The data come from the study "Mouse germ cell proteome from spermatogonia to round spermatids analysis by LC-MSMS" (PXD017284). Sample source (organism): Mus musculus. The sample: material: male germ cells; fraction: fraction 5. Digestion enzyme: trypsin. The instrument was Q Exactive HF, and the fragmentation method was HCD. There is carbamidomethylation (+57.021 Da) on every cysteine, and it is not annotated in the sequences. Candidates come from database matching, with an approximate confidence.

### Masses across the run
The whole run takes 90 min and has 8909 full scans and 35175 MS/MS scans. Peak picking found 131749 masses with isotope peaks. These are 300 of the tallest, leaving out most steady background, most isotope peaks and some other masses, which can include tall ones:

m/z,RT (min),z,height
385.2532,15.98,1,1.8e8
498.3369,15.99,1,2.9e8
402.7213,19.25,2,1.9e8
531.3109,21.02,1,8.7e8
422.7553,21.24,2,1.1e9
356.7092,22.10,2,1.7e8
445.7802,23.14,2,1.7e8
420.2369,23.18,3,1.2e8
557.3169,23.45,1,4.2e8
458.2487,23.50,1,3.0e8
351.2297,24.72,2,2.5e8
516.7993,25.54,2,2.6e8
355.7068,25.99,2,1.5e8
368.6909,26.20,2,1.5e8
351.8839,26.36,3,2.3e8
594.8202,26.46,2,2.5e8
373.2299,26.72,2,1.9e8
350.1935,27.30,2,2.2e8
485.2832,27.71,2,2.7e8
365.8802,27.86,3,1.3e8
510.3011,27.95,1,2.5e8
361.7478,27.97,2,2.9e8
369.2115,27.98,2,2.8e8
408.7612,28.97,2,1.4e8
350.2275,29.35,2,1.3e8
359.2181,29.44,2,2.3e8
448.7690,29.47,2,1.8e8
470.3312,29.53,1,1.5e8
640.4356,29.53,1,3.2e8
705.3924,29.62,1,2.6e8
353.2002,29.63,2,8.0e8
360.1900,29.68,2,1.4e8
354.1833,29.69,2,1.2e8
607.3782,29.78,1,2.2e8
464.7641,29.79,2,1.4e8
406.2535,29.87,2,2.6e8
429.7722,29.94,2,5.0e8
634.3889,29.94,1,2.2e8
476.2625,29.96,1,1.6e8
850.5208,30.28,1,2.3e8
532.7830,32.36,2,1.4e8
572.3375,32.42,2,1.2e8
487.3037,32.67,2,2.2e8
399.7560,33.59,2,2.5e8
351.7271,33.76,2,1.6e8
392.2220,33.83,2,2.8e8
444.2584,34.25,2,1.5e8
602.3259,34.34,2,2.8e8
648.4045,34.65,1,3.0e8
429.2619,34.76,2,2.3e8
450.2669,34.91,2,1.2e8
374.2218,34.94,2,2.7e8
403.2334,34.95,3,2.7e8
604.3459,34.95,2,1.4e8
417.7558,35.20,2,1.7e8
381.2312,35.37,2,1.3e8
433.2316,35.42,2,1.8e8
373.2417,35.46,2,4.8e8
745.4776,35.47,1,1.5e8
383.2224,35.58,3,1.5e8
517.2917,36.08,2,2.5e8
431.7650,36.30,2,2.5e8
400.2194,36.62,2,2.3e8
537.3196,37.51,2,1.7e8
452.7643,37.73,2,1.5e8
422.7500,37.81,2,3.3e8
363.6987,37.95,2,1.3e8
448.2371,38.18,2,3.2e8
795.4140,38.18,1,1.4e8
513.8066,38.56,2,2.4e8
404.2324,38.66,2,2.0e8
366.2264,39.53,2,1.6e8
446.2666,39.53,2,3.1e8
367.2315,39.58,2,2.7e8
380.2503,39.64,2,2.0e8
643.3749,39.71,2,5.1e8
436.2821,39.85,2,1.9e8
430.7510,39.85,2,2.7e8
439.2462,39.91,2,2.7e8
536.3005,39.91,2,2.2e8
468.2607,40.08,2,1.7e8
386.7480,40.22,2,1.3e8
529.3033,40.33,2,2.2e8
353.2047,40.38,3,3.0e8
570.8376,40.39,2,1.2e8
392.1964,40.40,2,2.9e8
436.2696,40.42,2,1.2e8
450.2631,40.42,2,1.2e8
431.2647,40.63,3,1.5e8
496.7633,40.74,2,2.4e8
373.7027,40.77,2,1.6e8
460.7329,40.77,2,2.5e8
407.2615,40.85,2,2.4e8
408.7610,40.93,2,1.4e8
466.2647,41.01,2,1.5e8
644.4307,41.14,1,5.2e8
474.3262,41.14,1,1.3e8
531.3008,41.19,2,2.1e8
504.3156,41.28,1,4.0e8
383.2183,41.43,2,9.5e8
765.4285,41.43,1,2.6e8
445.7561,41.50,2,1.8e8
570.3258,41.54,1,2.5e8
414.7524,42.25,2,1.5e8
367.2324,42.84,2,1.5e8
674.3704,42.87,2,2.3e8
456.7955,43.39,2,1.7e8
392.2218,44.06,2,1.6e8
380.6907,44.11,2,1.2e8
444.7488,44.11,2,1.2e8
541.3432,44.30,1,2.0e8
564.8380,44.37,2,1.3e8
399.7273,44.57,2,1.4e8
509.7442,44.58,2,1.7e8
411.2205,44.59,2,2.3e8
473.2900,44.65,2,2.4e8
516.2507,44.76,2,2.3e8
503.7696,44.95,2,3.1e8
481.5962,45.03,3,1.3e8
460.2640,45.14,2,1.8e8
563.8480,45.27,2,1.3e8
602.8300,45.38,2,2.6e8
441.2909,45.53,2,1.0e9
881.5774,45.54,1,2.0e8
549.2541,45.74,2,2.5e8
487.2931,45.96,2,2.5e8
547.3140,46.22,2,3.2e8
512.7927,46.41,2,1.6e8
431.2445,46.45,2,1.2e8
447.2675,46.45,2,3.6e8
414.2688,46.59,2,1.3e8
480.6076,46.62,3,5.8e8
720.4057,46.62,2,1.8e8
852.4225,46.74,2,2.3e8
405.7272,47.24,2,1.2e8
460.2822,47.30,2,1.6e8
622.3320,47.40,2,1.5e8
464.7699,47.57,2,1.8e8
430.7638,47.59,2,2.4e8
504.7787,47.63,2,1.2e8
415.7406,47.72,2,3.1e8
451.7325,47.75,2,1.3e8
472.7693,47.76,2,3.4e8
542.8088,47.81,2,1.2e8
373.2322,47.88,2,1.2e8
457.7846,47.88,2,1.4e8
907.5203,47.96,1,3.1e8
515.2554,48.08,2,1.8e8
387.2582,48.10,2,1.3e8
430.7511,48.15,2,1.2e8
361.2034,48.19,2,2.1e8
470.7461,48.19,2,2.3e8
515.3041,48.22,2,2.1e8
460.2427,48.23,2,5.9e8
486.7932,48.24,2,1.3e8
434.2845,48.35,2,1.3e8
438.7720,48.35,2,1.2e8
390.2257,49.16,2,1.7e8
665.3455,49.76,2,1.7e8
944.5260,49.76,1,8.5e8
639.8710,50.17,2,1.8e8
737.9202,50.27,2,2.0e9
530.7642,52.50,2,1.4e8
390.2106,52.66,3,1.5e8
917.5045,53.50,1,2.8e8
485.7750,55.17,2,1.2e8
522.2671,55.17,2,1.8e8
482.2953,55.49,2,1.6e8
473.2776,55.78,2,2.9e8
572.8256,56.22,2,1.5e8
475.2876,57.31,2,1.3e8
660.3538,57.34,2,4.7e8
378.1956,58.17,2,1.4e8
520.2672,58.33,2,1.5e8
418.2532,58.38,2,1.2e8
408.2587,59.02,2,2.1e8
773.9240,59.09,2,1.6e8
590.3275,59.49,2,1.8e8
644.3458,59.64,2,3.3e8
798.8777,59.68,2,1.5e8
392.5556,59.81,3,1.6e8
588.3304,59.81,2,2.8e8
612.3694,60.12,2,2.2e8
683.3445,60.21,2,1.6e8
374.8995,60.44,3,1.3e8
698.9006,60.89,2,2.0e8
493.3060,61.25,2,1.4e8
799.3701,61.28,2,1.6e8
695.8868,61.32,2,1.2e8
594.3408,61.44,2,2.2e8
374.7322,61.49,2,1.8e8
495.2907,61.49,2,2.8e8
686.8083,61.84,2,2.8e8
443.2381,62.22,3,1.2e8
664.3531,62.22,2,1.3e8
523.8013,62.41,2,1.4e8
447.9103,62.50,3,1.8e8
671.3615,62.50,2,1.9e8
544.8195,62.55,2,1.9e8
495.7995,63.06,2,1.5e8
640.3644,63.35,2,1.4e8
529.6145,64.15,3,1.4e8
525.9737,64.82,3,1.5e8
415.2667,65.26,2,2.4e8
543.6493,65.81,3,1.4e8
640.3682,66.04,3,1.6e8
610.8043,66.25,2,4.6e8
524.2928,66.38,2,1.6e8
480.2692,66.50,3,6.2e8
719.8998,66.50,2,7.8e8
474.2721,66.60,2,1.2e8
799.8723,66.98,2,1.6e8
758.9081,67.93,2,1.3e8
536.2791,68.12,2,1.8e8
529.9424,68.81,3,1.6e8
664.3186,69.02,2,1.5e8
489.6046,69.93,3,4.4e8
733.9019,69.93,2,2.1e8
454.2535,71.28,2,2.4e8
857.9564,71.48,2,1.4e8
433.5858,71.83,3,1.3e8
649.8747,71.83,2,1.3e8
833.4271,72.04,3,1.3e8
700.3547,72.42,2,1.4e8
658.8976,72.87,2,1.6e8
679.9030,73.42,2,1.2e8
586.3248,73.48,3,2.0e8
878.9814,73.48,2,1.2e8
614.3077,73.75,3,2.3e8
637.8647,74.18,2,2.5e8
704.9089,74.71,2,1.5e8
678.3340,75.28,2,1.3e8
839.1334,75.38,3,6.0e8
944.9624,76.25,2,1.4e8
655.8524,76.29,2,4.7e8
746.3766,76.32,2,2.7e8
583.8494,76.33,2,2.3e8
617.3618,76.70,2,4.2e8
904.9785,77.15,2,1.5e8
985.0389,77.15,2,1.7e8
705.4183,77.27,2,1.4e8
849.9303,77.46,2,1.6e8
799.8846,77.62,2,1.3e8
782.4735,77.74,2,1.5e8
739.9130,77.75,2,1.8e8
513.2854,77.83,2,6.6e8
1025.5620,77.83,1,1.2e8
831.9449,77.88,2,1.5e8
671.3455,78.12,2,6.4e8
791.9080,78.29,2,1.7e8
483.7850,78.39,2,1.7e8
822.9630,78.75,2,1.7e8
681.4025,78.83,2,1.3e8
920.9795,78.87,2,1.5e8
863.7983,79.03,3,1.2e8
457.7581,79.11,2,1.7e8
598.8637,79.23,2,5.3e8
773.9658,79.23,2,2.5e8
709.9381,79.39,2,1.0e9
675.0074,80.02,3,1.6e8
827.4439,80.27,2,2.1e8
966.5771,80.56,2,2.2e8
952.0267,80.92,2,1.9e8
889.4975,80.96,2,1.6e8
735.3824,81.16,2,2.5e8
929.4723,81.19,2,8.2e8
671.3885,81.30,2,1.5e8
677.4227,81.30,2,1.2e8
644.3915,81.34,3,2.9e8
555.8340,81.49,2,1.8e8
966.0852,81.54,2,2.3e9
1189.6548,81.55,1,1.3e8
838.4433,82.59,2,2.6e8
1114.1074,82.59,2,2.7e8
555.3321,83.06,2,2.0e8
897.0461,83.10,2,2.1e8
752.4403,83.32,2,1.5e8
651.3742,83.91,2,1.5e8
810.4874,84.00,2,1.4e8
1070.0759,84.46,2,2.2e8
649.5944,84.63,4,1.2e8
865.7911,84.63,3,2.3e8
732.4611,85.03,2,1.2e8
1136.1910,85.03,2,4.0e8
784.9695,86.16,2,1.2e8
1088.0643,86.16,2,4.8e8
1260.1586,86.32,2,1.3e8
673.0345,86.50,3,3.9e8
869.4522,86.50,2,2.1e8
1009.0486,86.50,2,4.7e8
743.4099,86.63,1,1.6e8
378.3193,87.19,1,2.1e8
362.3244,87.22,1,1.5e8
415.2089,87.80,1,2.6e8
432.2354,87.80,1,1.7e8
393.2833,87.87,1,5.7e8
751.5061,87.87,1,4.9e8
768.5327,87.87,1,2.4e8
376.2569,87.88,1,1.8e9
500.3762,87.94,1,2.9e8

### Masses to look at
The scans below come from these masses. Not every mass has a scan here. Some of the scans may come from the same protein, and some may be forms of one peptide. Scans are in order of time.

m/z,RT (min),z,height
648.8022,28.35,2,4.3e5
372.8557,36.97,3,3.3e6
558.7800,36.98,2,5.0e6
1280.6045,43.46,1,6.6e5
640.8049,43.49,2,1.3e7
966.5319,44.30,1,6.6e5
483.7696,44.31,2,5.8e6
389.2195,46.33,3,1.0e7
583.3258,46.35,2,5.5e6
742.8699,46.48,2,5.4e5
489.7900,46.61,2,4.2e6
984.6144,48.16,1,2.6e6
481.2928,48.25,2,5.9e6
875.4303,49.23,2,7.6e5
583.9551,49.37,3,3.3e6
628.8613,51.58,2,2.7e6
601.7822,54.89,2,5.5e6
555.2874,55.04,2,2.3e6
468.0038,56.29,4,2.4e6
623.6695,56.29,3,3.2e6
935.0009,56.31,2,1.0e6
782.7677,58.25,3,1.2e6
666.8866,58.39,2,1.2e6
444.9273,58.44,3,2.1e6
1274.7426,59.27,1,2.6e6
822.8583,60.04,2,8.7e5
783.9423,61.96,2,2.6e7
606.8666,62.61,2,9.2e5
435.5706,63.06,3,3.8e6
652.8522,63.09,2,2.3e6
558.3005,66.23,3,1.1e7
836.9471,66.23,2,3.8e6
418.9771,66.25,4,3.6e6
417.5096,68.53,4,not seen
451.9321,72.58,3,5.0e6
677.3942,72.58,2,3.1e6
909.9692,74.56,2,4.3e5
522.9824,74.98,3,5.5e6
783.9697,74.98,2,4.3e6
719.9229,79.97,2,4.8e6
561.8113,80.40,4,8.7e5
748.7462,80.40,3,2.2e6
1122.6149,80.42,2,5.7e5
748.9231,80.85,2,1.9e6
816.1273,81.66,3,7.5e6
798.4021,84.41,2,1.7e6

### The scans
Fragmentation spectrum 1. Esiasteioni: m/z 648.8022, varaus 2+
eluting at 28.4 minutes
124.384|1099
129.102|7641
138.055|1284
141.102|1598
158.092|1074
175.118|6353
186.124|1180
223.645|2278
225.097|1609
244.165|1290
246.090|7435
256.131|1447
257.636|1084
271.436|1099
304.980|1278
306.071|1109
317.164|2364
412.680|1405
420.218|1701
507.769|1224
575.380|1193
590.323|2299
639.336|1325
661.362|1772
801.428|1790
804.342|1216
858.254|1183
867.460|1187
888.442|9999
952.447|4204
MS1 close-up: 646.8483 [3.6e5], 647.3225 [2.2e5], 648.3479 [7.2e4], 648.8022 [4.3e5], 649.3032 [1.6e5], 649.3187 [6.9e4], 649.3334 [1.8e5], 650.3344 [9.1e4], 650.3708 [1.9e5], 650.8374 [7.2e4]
Top candidate: MGGVSGM[+15.9949]AGLGSTR [0.90]
Explained peaks: b3+ 246.090; y1+ 175.118; y10+ 952.447; y6+ 590.323; y7+ 661.362; y4+ 420.218; y1-NH3+ 158.092

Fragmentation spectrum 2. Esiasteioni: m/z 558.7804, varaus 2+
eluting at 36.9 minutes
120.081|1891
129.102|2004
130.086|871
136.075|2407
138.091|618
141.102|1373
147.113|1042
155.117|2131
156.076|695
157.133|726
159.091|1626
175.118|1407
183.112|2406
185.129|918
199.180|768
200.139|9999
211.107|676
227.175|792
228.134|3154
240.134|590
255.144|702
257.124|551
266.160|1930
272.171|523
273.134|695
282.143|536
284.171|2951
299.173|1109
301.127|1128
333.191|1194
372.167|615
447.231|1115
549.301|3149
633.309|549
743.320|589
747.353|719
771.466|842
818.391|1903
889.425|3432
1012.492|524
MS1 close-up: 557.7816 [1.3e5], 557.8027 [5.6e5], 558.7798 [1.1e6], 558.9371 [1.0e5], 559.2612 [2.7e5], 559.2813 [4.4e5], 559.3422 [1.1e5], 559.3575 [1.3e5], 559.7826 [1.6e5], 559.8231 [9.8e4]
Top candidate: NLAANWYHK [0.99]
Explained peaks: a2+ 200.139; y7+ 889.425; b2+ 228.134; y2+ 284.171; Y immonium 136.075; y1-H2O+ 129.102; y2-H2O+ 266.160; y6+ 818.391; W immonium 159.091; int NW 301.127; y3+ 447.231; b3+ 299.173; y1+ 147.113; int LA 185.129; y1-NH3+ 130.086; int LA-CO 157.133; y5+ 747.353; int NW-CO 273.134; b2-NH3+ 211.107; int ANW 372.167; int AAN 257.124; y4+ 633.309; b3-NH3+ 282.143

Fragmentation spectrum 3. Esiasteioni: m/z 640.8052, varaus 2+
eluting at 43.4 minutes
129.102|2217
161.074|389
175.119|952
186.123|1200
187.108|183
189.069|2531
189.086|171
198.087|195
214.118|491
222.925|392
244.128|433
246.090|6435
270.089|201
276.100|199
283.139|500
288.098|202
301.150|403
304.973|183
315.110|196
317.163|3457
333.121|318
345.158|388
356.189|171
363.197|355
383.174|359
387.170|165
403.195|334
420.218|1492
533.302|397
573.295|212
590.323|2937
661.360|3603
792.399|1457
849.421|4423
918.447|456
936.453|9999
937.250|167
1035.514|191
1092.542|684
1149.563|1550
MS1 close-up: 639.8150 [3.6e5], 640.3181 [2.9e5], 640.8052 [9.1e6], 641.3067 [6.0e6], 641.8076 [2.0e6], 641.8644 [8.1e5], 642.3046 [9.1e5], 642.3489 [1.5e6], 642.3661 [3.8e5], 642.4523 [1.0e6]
Relative to scan 1, the neutral mass is about 15.99 Da lighter. The peaks in common include scan 1's b3+, y1+, y4+, y6+ and y7+. Moved by the same mass: scan 1's y10+ to 936.453.
Top candidate: MGGVSGMAGLGSTR [0.99]
Explained peaks: y10+ 936.453; b3+ 246.090; y9+ 849.421; y7+ 661.360; a4+ 317.163; y6+ 590.323; b2+ 189.069; y13+ 1149.563; y4+ 420.218; y8+ 792.399; y1+ 175.119; y12+ 1092.542; int GGV 214.118; y10-H2O+ 918.447; int GVS 244.128; int GGVS 301.150; y5+ 533.302; a2+ 161.074; b4+ 345.158; y3+ 363.197; y4-NH3+ 403.195; y6-NH3+ 573.295; int SGM 276.100; y11+ 1035.514; int VS 187.108; int ST 189.086

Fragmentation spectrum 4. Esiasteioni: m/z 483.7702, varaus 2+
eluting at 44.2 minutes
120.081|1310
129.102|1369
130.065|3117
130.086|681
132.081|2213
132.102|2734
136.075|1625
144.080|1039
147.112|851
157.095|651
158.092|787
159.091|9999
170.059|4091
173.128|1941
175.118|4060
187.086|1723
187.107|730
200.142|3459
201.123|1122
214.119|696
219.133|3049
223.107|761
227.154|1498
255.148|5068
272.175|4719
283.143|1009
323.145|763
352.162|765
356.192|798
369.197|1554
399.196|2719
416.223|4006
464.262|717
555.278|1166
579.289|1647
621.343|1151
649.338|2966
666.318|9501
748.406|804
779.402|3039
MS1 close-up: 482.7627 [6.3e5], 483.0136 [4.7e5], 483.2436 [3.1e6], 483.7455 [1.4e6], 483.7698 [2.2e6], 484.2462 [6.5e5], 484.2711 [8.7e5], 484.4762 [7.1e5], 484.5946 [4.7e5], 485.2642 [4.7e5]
Top candidate: VNIHGGAVSL [0.85]; or something unlisted [0.15]
Explained peaks: y2+ 219.133; b7+ 649.338; y1+ 132.102; a7+ 621.343; y2-H2O+ 201.123; b8+ 748.406; b4+ 464.262; b2+ 214.119

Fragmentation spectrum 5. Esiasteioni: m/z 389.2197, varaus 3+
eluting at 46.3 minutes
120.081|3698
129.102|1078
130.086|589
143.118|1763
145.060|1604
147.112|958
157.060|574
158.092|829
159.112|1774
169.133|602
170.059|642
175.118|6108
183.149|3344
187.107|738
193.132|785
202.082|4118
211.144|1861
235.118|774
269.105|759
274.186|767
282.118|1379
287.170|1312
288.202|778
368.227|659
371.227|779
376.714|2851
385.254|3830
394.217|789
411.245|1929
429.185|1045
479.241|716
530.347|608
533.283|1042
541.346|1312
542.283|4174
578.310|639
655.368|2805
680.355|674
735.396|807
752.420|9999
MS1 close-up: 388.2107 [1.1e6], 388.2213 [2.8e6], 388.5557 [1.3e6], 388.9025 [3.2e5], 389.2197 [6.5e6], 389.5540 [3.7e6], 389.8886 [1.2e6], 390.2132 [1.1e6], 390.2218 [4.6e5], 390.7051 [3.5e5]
Top candidate: VSGGLPLMHVR [0.99]
Explained peaks: y6+ 752.420; y1+ 175.118; y4+ 542.283; int SGG 202.082; int LP-CO 183.149; y6++ 376.714; y5+ 655.368; y3+ 411.245; int LP 211.144; a2+ 159.112; int SG 145.060; y1-NH3+ 158.092; y6-NH3+ 735.396; y3-NH3+ 394.217; y2+ 274.186; int MH 269.105; b2+ 187.107; int PLMH 479.241; int PLMHV 578.310

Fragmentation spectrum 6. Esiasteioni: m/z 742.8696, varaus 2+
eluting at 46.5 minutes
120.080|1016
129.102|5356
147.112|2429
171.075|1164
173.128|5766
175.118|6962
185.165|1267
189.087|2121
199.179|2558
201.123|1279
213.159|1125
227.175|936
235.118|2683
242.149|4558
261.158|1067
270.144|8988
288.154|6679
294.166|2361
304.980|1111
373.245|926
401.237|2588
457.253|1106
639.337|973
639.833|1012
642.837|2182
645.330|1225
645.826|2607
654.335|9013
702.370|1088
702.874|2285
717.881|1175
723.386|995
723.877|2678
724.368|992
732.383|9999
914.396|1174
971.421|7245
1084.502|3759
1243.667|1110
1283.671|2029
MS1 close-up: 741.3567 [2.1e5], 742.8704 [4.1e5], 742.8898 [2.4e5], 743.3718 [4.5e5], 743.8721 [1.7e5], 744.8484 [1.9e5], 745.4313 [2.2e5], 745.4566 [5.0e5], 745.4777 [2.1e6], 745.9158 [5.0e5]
Top candidate: TSVIIGGTGSCAFSK [0.90]
Explained peaks: b3-H2O+ 270.144; y10+ 971.421; b3+ 288.154; y1-H2O+ 129.102; y11+ 1084.502; b4+ 401.237; y1+ 147.112; b2+ 189.087; y9+ 914.396; b2-H2O+ 171.075; F immonium 120.080; a4+ 373.245

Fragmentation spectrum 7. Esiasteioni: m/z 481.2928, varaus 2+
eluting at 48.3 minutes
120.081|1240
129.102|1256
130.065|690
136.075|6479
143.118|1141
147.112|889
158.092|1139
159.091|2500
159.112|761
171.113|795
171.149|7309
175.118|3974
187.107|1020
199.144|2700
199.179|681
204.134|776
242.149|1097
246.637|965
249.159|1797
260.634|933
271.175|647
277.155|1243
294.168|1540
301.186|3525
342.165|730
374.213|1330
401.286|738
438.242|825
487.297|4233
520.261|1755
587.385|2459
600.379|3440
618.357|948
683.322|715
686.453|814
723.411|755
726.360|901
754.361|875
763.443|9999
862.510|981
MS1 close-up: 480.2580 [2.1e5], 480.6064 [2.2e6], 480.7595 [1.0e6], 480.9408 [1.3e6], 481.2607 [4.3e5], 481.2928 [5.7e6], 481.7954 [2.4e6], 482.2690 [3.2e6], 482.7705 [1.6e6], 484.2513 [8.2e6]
Top candidate: VVYLLQAR [0.99]
Explained peaks: y6+ 763.443; a2+ 171.149; Y immonium 136.075; y4+ 487.297; y1+ 175.118; y5+ 600.379; b2+ 199.144; int YL-CO 249.159; y3+ 374.213; int YL 277.155; y1-NH3+ 158.092; int LQ 242.149; y7+ 862.510

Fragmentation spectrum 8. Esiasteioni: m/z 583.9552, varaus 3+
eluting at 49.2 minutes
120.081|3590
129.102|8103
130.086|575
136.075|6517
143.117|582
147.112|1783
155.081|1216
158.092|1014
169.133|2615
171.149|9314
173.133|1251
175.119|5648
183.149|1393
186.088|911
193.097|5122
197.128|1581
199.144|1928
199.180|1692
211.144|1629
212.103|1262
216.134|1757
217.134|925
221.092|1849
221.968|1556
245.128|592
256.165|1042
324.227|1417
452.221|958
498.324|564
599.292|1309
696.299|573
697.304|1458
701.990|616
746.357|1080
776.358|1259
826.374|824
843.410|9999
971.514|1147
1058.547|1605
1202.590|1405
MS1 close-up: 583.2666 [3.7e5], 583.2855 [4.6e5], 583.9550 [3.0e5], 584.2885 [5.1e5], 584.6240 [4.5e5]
Top candidate: VVGYEGSSKPFFYNR [0.99]
Explained peaks: y6+ 843.410; a2+ 171.149; Y immonium 136.075; y1+ 175.119; int GY-CO 193.097; F immonium 120.081; b2+ 199.144; int GY 221.092; int SK 216.134; y8+ 1058.547; y10+ 1202.590; y4+ 599.292; y13++ 776.358; y7+ 971.514; y5+ 746.357; b3+ 256.165; y1-NH3+ 158.092; y3+ 452.221; int PF-CO 217.134; y6-NH3+ 826.374; int PF 245.128

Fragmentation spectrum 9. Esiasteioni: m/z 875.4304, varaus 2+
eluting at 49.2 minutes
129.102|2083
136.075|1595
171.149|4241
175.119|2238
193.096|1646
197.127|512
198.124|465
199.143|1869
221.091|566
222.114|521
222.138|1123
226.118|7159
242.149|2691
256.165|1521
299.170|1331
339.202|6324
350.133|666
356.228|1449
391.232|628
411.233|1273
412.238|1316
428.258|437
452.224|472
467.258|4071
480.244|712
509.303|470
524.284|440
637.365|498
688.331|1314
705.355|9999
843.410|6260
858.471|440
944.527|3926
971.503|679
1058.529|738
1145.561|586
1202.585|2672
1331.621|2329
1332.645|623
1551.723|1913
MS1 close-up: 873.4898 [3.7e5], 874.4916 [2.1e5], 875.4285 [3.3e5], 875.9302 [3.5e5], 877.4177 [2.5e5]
Same neutral mass as scan 8, at another charge and at about the same time. Recurring here: scan 8's b2+, b3+, y1+, y3+, y6+, y7+, y8+ and y10+.
Top candidate: VVGYEGSSKPFFYNR [0.99]
Explained peaks: y6+ 843.410; a2+ 171.149; y10+ 1202.585; y11+ 1331.621; y1+ 175.119; y13+ 1551.723; b2+ 199.143; Y immonium 136.075; b3+ 256.165; y8+ 1058.529; y7+ 971.503; int GYE 350.133; y9+ 1145.561; y3+ 452.224

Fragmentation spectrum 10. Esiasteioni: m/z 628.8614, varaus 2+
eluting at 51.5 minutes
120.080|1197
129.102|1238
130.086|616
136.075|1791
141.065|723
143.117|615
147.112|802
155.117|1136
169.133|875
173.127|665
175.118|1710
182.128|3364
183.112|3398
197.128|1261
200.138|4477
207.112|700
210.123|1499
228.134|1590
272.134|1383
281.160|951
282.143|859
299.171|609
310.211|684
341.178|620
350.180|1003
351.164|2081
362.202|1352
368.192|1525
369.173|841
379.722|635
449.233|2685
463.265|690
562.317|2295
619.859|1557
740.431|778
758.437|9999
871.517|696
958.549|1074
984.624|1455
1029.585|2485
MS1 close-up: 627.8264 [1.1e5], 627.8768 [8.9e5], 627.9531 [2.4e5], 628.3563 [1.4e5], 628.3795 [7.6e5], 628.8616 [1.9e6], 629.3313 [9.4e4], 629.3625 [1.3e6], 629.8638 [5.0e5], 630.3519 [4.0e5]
Top candidate: QVASIPVLSGGTK [0.99]
Explained peaks: y8+ 758.437; a2+ 200.138; y5+ 449.233; y11+ 1029.585; y6+ 562.317; b2+ 228.134; parent-H2O++ 619.859; b4-H2O+ 368.192; b2-H2O+ 210.123; y4+ 362.202; int PV 197.128; y1-H2O+ 129.102; y10+ 958.549; b3-H2O+ 281.160; int PV-CO 169.133; b3-NH3+ 282.143; b4-NH3+ 369.173; y1+ 147.112; y8-H2O+ 740.431; y9+ 871.517; int IPV 310.211; y8++ 379.722; y1-NH3+ 130.086; b3+ 299.171

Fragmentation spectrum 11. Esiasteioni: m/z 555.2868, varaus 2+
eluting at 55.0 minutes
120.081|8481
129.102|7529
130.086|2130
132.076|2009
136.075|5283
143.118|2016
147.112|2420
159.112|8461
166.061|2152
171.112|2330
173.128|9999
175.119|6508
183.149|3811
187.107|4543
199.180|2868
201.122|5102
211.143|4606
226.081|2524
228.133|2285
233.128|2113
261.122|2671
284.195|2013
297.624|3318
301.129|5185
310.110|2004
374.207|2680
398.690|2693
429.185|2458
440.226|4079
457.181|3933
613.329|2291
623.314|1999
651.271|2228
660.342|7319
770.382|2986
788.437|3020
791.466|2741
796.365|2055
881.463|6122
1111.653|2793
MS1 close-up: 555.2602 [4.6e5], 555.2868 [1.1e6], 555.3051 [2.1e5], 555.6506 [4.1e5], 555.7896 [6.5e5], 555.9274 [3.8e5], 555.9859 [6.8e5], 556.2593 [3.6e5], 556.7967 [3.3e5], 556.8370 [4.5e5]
Top candidate: SLLHGDFHAL [0.60]; or something unlisted [0.40]
Explained peaks: a2+ 173.128; F immonium 120.081; b2+ 201.122; int HGDF 457.181; b7+ 770.382; y7++ 398.690; y7+ 796.365; b6+ 623.314

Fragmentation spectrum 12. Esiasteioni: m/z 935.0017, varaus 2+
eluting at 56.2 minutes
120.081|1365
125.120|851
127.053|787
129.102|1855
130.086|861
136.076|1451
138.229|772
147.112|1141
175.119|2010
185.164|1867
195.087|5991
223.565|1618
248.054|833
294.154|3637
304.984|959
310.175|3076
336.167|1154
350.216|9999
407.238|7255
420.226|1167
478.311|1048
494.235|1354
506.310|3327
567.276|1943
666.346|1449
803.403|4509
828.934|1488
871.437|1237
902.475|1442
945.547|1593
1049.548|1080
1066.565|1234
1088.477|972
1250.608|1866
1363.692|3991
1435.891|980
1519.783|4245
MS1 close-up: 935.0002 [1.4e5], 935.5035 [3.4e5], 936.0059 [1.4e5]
Top candidate: VIHGVINSFVHVEQYK [0.99]
Explained peaks: b3+ 350.216; b4+ 407.238; int HG 195.087; y6+ 803.403; y13+ 1519.783; y11+ 1363.692; int HGV 294.154; b5+ 506.310; y2+ 310.175; y4+ 567.276; a2+ 185.164; y10+ 1250.608; y1-H2O+ 129.102; y14++ 828.934; Y immonium 136.076; y5+ 666.346; y7+ 902.475; F immonium 120.081; int HVEQ 494.235; y3-H2O+ 420.226; y1+ 147.112; y8+ 1049.548; a5+ 478.311; y1-NH3+ 130.086

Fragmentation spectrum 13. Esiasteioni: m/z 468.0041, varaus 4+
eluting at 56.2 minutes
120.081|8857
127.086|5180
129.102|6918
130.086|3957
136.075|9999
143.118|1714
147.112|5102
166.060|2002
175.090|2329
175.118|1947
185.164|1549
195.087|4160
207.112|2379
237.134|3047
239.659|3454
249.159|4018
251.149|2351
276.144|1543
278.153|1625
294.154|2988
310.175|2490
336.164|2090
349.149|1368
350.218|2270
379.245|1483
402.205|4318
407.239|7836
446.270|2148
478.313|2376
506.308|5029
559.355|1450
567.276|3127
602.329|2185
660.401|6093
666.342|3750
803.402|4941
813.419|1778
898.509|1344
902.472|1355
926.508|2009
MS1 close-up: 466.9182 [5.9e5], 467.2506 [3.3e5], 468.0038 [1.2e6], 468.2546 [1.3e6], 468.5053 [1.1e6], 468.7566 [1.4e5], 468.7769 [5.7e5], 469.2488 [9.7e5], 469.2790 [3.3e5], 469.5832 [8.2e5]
The same neutral mass as scan 12, in a different charge state and at about the same time. Shared peaks include scan 12's b4+, b5+, y1+, y2+, y4+, y5+, y6+ and y7+.
Top candidate: VIHGVINSFVHVEQYK [0.99]
Explained peaks: Y immonium 136.075; F immonium 120.081; b4+ 407.239; y1-H2O+ 129.102; y1+ 147.112; b5+ 506.308; y6+ 803.402; y6++ 402.205; int HG 195.087; y1-NH3+ 130.086; y5+ 666.342; y4+ 567.276; int VH 237.134; int HGV 294.154; y2+ 310.175; a5+ 478.313; int IH 251.149; b3+ 350.218; b11++ 602.329; a2+ 185.164; a4+ 379.245; int NSF 349.149; y7+ 902.472

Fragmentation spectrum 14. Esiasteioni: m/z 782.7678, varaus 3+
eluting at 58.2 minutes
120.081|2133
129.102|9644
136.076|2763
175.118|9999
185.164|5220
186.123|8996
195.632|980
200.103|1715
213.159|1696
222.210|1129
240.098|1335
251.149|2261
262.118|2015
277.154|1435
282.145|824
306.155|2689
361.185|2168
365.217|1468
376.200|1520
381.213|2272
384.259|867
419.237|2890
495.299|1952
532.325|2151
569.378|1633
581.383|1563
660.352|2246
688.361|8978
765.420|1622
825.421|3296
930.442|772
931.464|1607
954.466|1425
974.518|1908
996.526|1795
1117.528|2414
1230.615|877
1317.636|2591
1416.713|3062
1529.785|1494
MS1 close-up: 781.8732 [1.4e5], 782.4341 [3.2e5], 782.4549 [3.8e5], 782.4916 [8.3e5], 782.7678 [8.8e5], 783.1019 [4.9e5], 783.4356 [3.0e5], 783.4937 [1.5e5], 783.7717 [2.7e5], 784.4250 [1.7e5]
Top candidate: VIGKPAHLIVSLYEHPSISER with an M+1 precursor [0.99]
Explained peaks: y1+ 175.118; int GK 186.123; y6+ 688.361; a2+ 185.164; y7+ 825.421; y12+ 1416.713; int PAHL 419.237; Y immonium 136.076; int PAH 306.155; y11+ 1317.636; y9+ 1117.528; int HL 251.149; int PAHLI 532.325; y17++ 974.518; b2+ 213.159; y13+ 1529.785; int LY 277.154; y8+ 954.466; y10+ 1230.615

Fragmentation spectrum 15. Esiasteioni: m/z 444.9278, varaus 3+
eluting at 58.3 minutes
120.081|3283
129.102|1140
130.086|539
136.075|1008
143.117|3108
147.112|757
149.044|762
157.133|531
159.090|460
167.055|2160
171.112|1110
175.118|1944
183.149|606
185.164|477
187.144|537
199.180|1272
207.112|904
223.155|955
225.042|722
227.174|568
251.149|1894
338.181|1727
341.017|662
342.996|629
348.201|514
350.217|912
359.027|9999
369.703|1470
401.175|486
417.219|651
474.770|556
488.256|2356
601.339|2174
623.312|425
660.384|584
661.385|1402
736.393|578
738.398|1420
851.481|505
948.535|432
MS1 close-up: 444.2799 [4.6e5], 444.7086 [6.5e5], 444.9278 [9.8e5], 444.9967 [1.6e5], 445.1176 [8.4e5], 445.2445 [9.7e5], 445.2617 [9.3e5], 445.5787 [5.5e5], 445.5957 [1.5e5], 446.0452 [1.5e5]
Top candidate: GLLTPLHLAAGNR [0.99]
Explained peaks: a2+ 143.117; y5+ 488.256; y6+ 601.339; y1+ 175.118; y7++ 369.703; y7+ 738.398; b2+ 171.112; y4+ 417.219; y9++ 474.770; int PLH 348.201; y8+ 851.481; y9+ 948.535

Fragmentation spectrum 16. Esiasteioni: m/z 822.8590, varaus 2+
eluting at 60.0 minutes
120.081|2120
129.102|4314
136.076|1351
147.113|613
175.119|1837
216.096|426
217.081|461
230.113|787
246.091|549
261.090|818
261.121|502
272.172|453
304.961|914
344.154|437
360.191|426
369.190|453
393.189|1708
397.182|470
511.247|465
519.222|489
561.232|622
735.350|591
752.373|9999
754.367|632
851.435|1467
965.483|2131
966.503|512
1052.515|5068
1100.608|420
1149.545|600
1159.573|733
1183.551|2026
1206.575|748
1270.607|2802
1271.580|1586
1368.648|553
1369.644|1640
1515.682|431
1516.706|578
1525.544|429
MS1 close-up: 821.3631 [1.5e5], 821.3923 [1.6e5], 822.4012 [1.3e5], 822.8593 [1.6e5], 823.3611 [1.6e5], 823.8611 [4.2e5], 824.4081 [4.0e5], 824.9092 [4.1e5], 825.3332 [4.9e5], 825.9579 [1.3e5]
Top candidate: GGMESMSNVPYVMSR [0.99]
Explained peaks: y6+ 752.373; y9+ 1052.515; y8+ 965.483; y10+ 1183.551; y1+ 175.119; y3+ 393.189; y7+ 851.435; Y immonium 136.076; int ME 261.090; y6-NH3+ 735.350; b3+ 246.091; int PY 261.121; int ES 217.081; int VPY 360.191

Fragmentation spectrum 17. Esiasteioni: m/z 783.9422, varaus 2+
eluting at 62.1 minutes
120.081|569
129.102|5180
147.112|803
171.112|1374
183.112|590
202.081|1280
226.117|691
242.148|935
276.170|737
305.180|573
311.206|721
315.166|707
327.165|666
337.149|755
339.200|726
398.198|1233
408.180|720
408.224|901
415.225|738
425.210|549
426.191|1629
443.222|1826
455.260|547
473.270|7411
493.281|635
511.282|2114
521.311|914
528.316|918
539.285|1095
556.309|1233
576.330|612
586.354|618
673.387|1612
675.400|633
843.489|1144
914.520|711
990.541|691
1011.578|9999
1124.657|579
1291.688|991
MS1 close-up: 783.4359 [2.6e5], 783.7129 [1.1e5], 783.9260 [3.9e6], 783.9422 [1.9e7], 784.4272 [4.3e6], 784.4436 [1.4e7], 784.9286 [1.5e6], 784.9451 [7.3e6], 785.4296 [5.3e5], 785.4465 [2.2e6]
Top candidate: LGASNLPAGISLPASAK [0.99]
Explained peaks: y11+ 1011.578; y5+ 473.270; y1-H2O+ 129.102; b5+ 443.222; b5-NH3+ 426.191; y7+ 673.387; b2+ 171.112; int SN 202.081; b6+ 556.309; y9+ 843.489; b6-NH3+ 539.285; b3+ 242.148; y1+ 147.112; a5+ 415.225; int LPAG 339.200; y10+ 914.520; int SNL 315.166; int PAG 226.117; int PASA 327.165; y6+ 586.354; y12+ 1124.657; y3+ 305.180; b5-H2O+ 425.210; y5-H2O+ 455.260
Further peaks fit a co-eluting peptide: FKGPFTDVVTTNLK [z=2] - b2+ 276.170; y5+ 576.330; y6+ 675.400; y9+ 990.541; y12+ 1291.688

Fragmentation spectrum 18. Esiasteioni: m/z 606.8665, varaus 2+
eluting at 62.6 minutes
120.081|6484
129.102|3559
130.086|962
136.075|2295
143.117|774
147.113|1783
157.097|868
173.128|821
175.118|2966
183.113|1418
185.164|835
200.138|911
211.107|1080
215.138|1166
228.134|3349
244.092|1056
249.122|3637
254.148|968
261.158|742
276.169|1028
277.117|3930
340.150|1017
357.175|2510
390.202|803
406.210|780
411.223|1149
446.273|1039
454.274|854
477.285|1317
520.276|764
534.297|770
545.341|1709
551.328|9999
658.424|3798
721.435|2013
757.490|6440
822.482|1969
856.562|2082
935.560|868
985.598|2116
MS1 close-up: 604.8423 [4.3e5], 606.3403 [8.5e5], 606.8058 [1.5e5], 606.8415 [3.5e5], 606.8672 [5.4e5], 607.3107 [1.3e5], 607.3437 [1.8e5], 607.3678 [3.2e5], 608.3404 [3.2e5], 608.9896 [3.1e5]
Top candidate: LNEVVIVSAIR [0.99]
Explained peaks: y7+ 757.490; y6+ 658.424; b2+ 228.134; y1+ 175.118; b3+ 357.175; y9+ 985.598; y8+ 856.562; y5+ 545.341; b2-NH3+ 211.107; y4+ 446.273; b3-NH3+ 340.150; a2+ 200.138

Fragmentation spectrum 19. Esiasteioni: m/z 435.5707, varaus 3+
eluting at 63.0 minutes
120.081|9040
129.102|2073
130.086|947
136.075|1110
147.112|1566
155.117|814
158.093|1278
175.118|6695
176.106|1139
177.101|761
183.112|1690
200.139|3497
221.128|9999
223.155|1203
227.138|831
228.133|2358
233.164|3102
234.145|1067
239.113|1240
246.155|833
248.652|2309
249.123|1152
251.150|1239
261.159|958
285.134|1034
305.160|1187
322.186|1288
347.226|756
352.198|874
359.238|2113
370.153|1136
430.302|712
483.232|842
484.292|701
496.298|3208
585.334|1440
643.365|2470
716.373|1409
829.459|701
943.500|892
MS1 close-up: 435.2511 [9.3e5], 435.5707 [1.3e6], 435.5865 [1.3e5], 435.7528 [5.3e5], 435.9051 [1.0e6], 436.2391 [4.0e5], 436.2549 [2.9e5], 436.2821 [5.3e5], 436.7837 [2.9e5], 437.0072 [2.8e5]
Top candidate: TFINLMTHISK [0.99]
Explained peaks: a2+ 221.128; F immonium 120.081; y1-H2O+ 129.102; y1+ 147.112; y5+ 585.334; y6+ 716.373; b2+ 249.123; int MTH 370.153; y2+ 234.145; y1-NH3+ 130.086; y8+ 943.500; int THI 352.198; y3+ 347.226; y7+ 829.459

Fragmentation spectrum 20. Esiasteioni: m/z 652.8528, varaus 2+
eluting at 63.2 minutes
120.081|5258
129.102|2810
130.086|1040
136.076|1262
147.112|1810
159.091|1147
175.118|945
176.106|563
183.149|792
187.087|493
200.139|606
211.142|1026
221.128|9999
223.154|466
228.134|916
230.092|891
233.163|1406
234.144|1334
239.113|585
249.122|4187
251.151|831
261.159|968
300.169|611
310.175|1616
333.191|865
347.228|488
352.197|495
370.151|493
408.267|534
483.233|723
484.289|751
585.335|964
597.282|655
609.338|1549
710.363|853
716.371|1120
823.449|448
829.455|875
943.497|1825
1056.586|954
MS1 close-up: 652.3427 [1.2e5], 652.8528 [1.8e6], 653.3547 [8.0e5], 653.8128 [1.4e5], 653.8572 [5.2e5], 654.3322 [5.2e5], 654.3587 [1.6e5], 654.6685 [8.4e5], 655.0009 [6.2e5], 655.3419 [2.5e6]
Same neutral mass as scan 19, at another charge and at about the same time. Shared peaks include scan 19's b2+, y1+, y2+, y3+, y5+, y6+, y7+ and y8+.
Top candidate: TFINLMTHISK [0.99]
Explained peaks: a2+ 221.128; F immonium 120.081; b2+ 249.122; y1-H2O+ 129.102; y8+ 943.497; y1+ 147.112; int FI-CO 233.163; y2+ 234.144; y6+ 716.371; y1-NH3+ 130.086; int FI 261.159; y5+ 585.335; y9+ 1056.586; int IN 228.134; y7+ 829.455; int HI 251.151; y4+ 484.289; int IN-CO 200.139; int TH 239.113; int THI 352.197; int MTH 370.151; y3+ 347.228; int HI-CO 223.154

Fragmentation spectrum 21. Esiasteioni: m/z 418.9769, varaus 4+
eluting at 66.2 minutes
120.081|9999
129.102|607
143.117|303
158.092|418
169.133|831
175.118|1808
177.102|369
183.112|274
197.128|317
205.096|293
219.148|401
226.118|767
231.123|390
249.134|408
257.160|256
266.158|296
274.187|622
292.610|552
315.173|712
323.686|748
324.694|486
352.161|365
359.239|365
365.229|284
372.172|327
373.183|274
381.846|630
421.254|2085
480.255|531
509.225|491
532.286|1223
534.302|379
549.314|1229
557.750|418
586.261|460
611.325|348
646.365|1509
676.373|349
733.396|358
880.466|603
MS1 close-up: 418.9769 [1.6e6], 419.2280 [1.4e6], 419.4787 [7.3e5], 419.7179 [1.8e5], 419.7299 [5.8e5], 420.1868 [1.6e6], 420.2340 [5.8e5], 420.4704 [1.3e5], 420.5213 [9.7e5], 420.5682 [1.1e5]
Top candidate: KHVDPVFGFPQFVR [0.99]
Explained peaks: F immonium 120.081; y3+ 421.254; y1+ 175.118; y5+ 646.365; y4+ 549.314; y4-NH3+ 532.286; int PV-CO 169.133; int PQ 226.118; y5++ 323.686; y5-NH3++ 315.173; y2+ 274.187; b8+ 880.466; b4+ 480.255; y1-NH3+ 158.092; b2-NH3+ 249.134; int FG-CO 177.102; int HVD 352.161; b6+ 676.373; int PV 197.128; b2+ 266.158; int FG 205.096; b3+ 365.229; int FPQ 373.183; y2-NH3+ 257.160

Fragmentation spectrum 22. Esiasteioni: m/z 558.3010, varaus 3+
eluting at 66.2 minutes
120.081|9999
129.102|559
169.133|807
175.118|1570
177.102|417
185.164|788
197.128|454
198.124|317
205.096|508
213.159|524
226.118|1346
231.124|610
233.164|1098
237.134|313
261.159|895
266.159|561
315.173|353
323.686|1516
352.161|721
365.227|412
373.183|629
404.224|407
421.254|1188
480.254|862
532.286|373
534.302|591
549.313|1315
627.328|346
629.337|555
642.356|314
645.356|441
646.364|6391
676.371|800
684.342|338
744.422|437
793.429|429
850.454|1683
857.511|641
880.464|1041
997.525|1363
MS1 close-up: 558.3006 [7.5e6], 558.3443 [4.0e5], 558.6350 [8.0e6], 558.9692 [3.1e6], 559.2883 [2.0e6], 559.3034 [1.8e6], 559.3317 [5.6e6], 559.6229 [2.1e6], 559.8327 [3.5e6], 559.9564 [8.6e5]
Same neutral mass as scan 21, at another charge and at about the same time. The peaks in common include that scan's b4+, b6+, b8+, y1+, y3+, y4+, y5+ and y5++.
Top candidate: KHVDPVFGFPQFVR [0.99]
Explained peaks: F immonium 120.081; y5+ 646.364; y7+ 850.454; y1+ 175.118; y5++ 323.686; y8+ 997.525; int PQ 226.118; y4+ 549.313; y3+ 421.254; b8+ 880.464; b4+ 480.254; int PV-CO 169.133; b6+ 676.371; int HVD 352.161; int FPQ 373.183; b2+ 266.159; y5-NH3+ 629.337; int FG 205.096; int PV 197.128; y6+ 793.429; int FG-CO 177.102; b3+ 365.227; y3-NH3+ 404.224; y4-NH3+ 532.286; y5-NH3++ 315.173; int PQ-CO 198.124; int HV 237.134

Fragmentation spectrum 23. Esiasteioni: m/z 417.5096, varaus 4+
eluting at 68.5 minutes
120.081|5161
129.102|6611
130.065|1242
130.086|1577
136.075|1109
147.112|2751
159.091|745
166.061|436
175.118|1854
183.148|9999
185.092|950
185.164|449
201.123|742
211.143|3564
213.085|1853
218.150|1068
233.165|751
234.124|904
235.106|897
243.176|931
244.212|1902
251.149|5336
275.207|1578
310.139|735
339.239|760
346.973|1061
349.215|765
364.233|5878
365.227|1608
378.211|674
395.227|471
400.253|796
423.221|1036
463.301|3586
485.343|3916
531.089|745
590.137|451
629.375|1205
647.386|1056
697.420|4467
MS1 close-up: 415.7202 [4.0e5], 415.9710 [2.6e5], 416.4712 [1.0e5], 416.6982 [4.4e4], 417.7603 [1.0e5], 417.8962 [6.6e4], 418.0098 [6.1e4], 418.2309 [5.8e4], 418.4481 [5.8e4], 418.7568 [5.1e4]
Top candidate: LHLVPSLPLPDPIKK [0.99]
Explained peaks: int LP-CO 183.148; y1-H2O+ 129.102; b3+ 364.233; b2+ 251.149; y6+ 697.420; y4+ 485.343; b4+ 463.301; int LP 211.143; y1+ 147.112; int PD 213.085; y2+ 275.207; y1-NH3+ 130.086; b6-H2O+ 629.375; b6+ 647.386; int PLPD 423.221; int PS 185.092; y4++ 243.176; y6++ 349.215; int PIK 339.239; int SL 201.123; int PDP 310.139; int PSLP 395.227

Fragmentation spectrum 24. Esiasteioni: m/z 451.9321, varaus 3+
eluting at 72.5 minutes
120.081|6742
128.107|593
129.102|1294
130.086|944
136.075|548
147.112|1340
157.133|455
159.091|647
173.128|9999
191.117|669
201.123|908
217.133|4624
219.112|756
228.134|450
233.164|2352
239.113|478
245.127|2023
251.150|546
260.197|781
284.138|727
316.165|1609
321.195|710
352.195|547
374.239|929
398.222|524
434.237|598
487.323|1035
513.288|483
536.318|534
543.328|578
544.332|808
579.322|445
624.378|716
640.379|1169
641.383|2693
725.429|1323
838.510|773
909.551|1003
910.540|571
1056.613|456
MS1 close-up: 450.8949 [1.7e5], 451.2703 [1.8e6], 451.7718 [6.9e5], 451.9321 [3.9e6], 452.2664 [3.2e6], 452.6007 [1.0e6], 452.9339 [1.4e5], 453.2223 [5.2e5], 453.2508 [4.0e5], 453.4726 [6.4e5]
Top candidate: SLPFALTHLNLK [0.99]
Explained peaks: a2+ 173.128; F immonium 120.081; int PF-CO 217.133; int PF 245.127; int PFA 316.165; y1+ 147.112; y6+ 725.429; y1-H2O+ 129.102; y4+ 487.323; y8+ 909.551; y1-NH3+ 130.086; y3+ 374.239; b2+ 201.123; y2+ 260.197; y7+ 838.510; int FA 219.112; y5+ 624.378; int FA-CO 191.117; b8++ 434.237; int LTH 352.195; int HL 251.150; int TH 239.113; y9+ 1056.613; int LN 228.134

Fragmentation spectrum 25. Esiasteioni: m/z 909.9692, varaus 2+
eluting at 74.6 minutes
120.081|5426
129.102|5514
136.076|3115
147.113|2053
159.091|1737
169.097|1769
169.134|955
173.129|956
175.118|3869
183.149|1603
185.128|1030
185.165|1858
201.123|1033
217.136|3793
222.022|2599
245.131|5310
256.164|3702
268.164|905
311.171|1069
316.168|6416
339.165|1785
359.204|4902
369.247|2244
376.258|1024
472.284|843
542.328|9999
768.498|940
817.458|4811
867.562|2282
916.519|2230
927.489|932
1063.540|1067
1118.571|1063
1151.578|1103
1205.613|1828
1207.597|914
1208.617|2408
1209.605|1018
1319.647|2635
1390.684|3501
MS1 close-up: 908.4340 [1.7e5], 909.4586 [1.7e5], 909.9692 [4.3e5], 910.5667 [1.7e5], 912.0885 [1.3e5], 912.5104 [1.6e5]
Top candidate: MLAIANSSDVPTFIPSR [0.99]
Explained peaks: b3+ 316.168; F immonium 120.081; b2+ 245.131; y3+ 359.204; y7+ 817.458; y1+ 175.118; a2+ 217.136; int AIA 256.164; y13+ 1390.684; y12+ 1319.647; int LAIA 369.247; y8+ 916.519; y11+ 1205.613; y10+ 1118.571; int LA 185.128; y4+ 472.284

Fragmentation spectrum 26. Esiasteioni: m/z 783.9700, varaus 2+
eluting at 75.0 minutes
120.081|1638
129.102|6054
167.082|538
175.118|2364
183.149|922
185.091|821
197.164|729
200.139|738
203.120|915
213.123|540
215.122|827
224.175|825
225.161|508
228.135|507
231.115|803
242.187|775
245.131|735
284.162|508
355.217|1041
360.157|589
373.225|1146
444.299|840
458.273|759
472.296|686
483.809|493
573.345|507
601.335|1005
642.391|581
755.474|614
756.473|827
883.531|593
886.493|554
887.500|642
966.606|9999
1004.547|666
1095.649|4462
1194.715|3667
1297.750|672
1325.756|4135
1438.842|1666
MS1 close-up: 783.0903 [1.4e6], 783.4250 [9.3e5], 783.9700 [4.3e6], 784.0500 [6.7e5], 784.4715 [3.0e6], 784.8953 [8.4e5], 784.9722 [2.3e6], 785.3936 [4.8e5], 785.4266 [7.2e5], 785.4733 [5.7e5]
Top candidate: KLMVEPLQNILIR [0.99]
Explained peaks: y8+ 966.606; y9+ 1095.649; y11+ 1325.756; y10+ 1194.715; y1+ 175.118; y12+ 1438.842; b3+ 373.225; b3-H2O+ 355.217; b5+ 601.335; int MV-CO 203.120; a4+ 444.299; y6+ 756.473; b2-H2O+ 224.175; int MV 231.115; b2+ 242.187; int NI-CO 200.139; int LM 245.131; b4+ 472.296; int MVE 360.157; b2-NH3+ 225.161; a5+ 573.345; int NI 228.135; y8++ 483.809

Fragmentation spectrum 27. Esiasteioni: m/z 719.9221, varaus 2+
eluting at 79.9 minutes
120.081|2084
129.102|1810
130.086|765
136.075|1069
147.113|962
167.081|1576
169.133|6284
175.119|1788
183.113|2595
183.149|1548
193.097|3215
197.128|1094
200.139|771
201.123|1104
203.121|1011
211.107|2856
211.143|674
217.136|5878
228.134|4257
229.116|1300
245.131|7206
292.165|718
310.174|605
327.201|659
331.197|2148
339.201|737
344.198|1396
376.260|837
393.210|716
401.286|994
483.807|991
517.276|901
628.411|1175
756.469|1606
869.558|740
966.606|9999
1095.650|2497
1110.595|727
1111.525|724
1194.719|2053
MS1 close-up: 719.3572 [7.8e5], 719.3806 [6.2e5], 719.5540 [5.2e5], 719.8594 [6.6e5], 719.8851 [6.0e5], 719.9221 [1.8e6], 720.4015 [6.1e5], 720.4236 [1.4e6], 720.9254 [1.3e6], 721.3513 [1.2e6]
Against scan 26, the neutral mass is about 128.10 Da lighter. Recurring here: that scan's y1+, y6+, y8+, y8++, y9+ and y10+. Moved by the same mass: scan 26's b3+ to 245.131 (b2+ here), b4+ to 344.198 (b3+ here).
Top candidate: LMVEPLQNILIR [0.99]
Explained peaks: y8+ 966.606; b2+ 245.131; a2+ 217.136; int NI 228.134; int VE-H2O 211.107; y9+ 1095.650; y10+ 1194.719; y1+ 175.119; y6+ 756.469; int PL-CO 183.149; b3+ 344.198; int VE 229.116; y5+ 628.411; int VE-CO 201.123; y3+ 401.286; y8++ 483.807; int NI-CO 200.139; y7+ 869.558; int PLQ 339.201; int PL 211.143

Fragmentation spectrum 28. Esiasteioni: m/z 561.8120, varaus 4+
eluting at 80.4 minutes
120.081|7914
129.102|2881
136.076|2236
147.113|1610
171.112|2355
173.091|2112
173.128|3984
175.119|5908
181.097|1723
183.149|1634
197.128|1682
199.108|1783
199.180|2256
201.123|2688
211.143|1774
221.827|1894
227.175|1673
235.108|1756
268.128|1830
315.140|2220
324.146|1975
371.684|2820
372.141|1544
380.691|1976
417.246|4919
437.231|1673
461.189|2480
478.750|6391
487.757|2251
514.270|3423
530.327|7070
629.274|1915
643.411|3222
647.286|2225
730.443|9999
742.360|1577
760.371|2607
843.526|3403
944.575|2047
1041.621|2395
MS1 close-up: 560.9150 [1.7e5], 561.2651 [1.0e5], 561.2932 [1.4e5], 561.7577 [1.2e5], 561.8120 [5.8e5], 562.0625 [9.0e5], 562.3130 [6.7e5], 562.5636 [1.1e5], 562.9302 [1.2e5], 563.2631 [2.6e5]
Top candidate: HDHAVSLLTAASPTISLLLER [0.99]
Explained peaks: y6+ 730.443; y4+ 530.327; b9-H2O++ 478.750; y1+ 175.119; y3+ 417.246; int SL-CO 173.128; b10-H2O++ 514.270; y7+ 843.526; y5+ 643.411; b7-H2O++ 371.684; int SL 201.123; b7+ 760.371; b4+ 461.189; y9+ 1041.621; int AV 171.112; int LL-CO 199.180; b9++ 487.757; b6+ 647.286; b6-H2O++ 315.140; int TA 173.091; y8+ 944.575; b7++ 380.691; b6++ 324.146; b6-H2O+ 629.274; int PT 199.108; int PT-H2O 181.097; int LL 227.175; b8++ 437.231; b7-H2O+ 742.360; b3-H2O+ 372.141

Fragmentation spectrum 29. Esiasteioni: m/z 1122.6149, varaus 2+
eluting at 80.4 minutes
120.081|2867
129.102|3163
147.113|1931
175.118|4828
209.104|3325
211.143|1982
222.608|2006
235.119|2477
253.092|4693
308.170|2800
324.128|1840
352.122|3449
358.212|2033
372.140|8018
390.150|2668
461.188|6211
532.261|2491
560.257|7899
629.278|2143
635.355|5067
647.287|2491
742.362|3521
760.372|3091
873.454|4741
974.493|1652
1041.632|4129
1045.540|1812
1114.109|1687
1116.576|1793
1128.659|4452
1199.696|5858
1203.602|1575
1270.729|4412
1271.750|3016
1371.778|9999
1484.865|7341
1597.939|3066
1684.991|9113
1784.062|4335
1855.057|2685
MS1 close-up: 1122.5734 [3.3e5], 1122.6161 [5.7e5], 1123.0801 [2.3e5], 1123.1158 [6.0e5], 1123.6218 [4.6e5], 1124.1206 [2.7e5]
Same neutral mass as scan 28, in a different charge state and at about the same time. The peaks in common include scan 28's b4+, b6+, b7+, y1+ and y9+.
Top candidate: HDHAVSLLTAASPTISLLLER [0.99]
Explained peaks: y13+ 1371.778; y16+ 1684.991; b3-H2O+ 372.140; b5+ 560.257; y14+ 1484.865; b4+ 461.188; y11+ 1199.696; y1+ 175.118; b8+ 873.454; b2+ 253.092; y10+ 1128.659; y12+ 1270.729; y17+ 1784.062; y9+ 1041.632; b7-H2O+ 742.362; int HA 209.104; b7+ 760.372; y15+ 1597.939; int HAV 308.170; b3+ 390.150; a5+ 532.261; b6+ 647.287; b6-H2O+ 629.278; int DHA 324.128; b10+ 1045.540; b11+ 1116.576; parent-NH3++ 1114.109; b9+ 974.493; b12+ 1203.602

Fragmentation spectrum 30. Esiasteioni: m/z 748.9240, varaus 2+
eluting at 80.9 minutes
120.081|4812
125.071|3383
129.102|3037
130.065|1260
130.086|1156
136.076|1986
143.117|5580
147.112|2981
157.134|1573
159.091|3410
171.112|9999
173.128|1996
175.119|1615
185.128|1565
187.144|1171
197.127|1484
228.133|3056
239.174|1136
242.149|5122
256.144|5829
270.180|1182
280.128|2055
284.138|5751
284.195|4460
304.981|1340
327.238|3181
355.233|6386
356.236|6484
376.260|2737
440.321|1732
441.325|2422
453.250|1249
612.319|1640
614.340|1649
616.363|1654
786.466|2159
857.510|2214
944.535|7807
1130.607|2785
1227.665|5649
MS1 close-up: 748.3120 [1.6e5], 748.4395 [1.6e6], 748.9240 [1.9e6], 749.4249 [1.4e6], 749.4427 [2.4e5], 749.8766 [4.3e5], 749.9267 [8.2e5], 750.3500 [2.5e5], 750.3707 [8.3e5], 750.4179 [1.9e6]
Top candidate: AVVPWSAAVEQLVK [0.99]
Explained peaks: b2+ 171.112; y9+ 944.535; y11+ 1227.665; a2+ 143.117; int AAV 242.149; W immonium 159.091; y1-H2O+ 129.102; y1+ 147.112; y10+ 1130.607; y8+ 857.510; y7+ 786.466; y5+ 616.363; y11++ 614.340; b3+ 270.180; y1-NH3+ 130.086

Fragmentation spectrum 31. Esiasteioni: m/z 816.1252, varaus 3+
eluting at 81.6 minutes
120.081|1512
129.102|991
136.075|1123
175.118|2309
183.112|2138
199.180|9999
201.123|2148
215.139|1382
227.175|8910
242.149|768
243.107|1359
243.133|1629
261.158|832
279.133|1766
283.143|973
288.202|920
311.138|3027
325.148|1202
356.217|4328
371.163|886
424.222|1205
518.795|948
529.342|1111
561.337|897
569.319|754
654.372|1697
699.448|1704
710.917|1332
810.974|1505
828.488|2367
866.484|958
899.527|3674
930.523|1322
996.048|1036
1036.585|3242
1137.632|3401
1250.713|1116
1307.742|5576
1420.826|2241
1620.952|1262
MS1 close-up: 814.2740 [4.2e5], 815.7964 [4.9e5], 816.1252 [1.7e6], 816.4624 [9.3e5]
Top candidate: LLEVN[+0.9840]QQSLLGLTHAEAVQLLR [0.75]; or LLEVNQQSLLGLTHAEAVQLLR with an M+1 precursor [0.20]
Explained peaks for the first candidate: a2+ 199.180; b2+ 227.175; y12+ 1307.742; b3+ 356.217; y8+ 899.527; y10+ 1137.632; y9+ 1036.585; y7+ 828.488; y1+ 175.118; y13+ 1420.826; int SL 201.123; int SL-H2O 183.112; y6+ 699.448; y12++ 654.372; int LE 243.133; y15++ 810.974; int LT 215.139; y13++ 710.917; y17-NH3++ 930.523; y11+ 1250.713; y4+ 529.342; y16-NH3++ 866.484; y9++ 518.795; y2+ 288.202; int QL 242.149; y10++ 569.319

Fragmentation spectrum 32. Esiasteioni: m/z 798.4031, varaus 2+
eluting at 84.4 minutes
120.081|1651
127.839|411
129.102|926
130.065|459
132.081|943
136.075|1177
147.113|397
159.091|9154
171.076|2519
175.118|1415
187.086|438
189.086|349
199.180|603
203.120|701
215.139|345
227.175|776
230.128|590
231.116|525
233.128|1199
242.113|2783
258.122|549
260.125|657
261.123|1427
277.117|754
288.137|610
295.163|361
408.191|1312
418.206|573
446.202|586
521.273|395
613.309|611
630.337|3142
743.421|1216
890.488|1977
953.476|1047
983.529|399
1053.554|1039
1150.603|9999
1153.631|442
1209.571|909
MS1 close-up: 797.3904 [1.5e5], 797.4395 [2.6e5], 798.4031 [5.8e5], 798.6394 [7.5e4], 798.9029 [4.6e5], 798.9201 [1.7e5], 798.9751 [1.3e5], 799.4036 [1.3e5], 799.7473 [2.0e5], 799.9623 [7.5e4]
Top candidate: STAWPYFLPMLNR [0.99]
Explained peaks: y9+ 1150.603; W immonium 159.091; y5+ 630.337; b3-H2O+ 242.113; b2-H2O+ 171.076; y7+ 890.488; F immonium 120.081; int PY 261.123; y1+ 175.118; int PYF 408.191; y6+ 743.421; int PY-CO 233.128; Y immonium 136.075; y8+ 1053.554; b3+ 260.125; y5-NH3+ 613.309; int AW-CO 230.128; b4+ 446.202; a4+ 418.206; int AW 258.122; int PYFL 521.273; b2+ 189.086

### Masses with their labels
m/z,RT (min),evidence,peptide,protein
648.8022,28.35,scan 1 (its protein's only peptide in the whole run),MGGVSGM[+15.9949]AGLGSTR,Med4 (rests on one peptide)
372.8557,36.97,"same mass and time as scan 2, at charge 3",NLAANWYHK,Vps13c
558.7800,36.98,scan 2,NLAANWYHK,Vps13c
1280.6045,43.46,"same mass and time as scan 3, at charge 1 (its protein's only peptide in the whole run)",MGGVSGMAGLGSTR,Med4 (rests on one peptide)
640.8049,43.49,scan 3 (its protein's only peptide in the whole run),MGGVSGMAGLGSTR,Med4 (rests on one peptide)
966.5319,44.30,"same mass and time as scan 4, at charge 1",VNIHGGAVSL,Acat1
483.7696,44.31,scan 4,VNIHGGAVSL,Acat1
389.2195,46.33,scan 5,VSGGLPLMHVR,Vps13c
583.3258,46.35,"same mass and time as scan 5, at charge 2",VSGGLPLMHVR,Vps13c
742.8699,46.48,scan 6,TSVIIGGTGSCAFSK,Kntc1
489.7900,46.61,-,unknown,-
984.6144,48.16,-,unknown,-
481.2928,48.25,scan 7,VVYLLQAR,Kntc1
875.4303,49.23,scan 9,VVGYEGSSKPFFYNR,Vps13c
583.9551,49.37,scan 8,VVGYEGSSKPFFYNR,Vps13c
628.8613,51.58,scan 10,QVASIPVLSGGTK,Vps13c
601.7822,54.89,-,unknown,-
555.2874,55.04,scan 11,SLLHGDFHAL (uncertain),"Slc3a2, if the peptide is right"
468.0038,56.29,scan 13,VIHGVINSFVHVEQYK,Cul2
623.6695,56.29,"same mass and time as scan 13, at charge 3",VIHGVINSFVHVEQYK,Cul2
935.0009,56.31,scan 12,VIHGVINSFVHVEQYK,Cul2
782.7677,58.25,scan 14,VIGKPAHLIVSLYEHPSISER with an M+1 precursor,Kntc1
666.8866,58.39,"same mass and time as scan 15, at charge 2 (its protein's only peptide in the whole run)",GLLTPLHLAAGNR,Ankrd49 (rests on one peptide)
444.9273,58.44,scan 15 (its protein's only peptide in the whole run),GLLTPLHLAAGNR,Ankrd49 (rests on one peptide)
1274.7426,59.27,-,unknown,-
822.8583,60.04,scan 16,GGMESMSNVPYVMSR,Acat1
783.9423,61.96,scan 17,LGASNLPAGISLPASAK,Slc3a2
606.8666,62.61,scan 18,LNEVVIVSAIR,Acat1
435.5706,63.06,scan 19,TFINLMTHISK,Atp6v1h
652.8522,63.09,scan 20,TFINLMTHISK,Atp6v1h
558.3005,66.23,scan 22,KHVDPVFGFPQFVR,Rnaseh2a
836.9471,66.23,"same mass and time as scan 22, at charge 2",KHVDPVFGFPQFVR,Rnaseh2a
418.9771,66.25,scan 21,KHVDPVFGFPQFVR,Rnaseh2a
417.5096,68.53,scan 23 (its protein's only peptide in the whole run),LHLVPSLPLPDPIKK,Asb1 (rests on one peptide)
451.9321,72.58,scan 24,SLPFALTHLNLK,Scrib
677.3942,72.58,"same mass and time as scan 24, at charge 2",SLPFALTHLNLK,Scrib
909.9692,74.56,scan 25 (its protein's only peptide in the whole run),MLAIANSSDVPTFIPSR,Cul9 (rests on one peptide)
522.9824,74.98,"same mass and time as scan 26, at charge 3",KLMVEPLQNILIR,Cul2
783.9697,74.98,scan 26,KLMVEPLQNILIR,Cul2
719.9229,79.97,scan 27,LMVEPLQNILIR,Cul2
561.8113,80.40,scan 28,HDHAVSLLTAASPTISLLLER,Scrib
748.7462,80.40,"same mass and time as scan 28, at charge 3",HDHAVSLLTAASPTISLLLER,Scrib
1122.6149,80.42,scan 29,HDHAVSLLTAASPTISLLLER,Scrib
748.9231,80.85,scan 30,AVVPWSAAVEQLVK,Kntc1
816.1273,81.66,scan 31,LLEVN[+0.9840]QQSLLGLTHAEAVQLLR (modification uncertain),Scrib
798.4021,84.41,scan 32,STAWPYFLPMLNR,Atp6v1h

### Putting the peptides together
- Scans 2, 5, 8, 9 and 10: 4 peptides of Intermembrane lipid transfer protein VPS13C (Vps13c, Q8BX70). These scans cover residues 805-815, 845-857, 1328-1336 and 2917-2931 of its 3748 residues.
- Scans 4, 16 and 18: 3 peptides of Acetyl-CoA acetyltransferase, mitochondrial (Acat1, Q8QZT1). These scans cover residues 36-46, 148-162 and 371-380 of its 424 residues.
- Scans 6, 7, 14 and 30: 4 peptides of Kinetochore-associated protein 1 (Kntc1, Q8C3Y4). These scans cover residues 219-233, 807-820, 1764-1784 and 1848-1855 of its 2207 residues.
- Scans 12, 13, 26 and 27: 3 peptides of Cullin-2 (Cul2, Q9D4H8). These scans cover residues 149-161 and 180-195 of its 745 residues.
- Scans 19, 20 and 32: 2 peptides of V-type proton ATPase subunit H (Atp6v1h, Q8BVE3). These scans cover residues 76-86 and 120-132 of its 483 residues.
- Scans 24, 28, 29 and 31: 3 peptides of Protein scribble homolog (Scrib, Q80U72). These scans cover residues 372-383, 914-934 and 1143-1164 of its 1665 residues.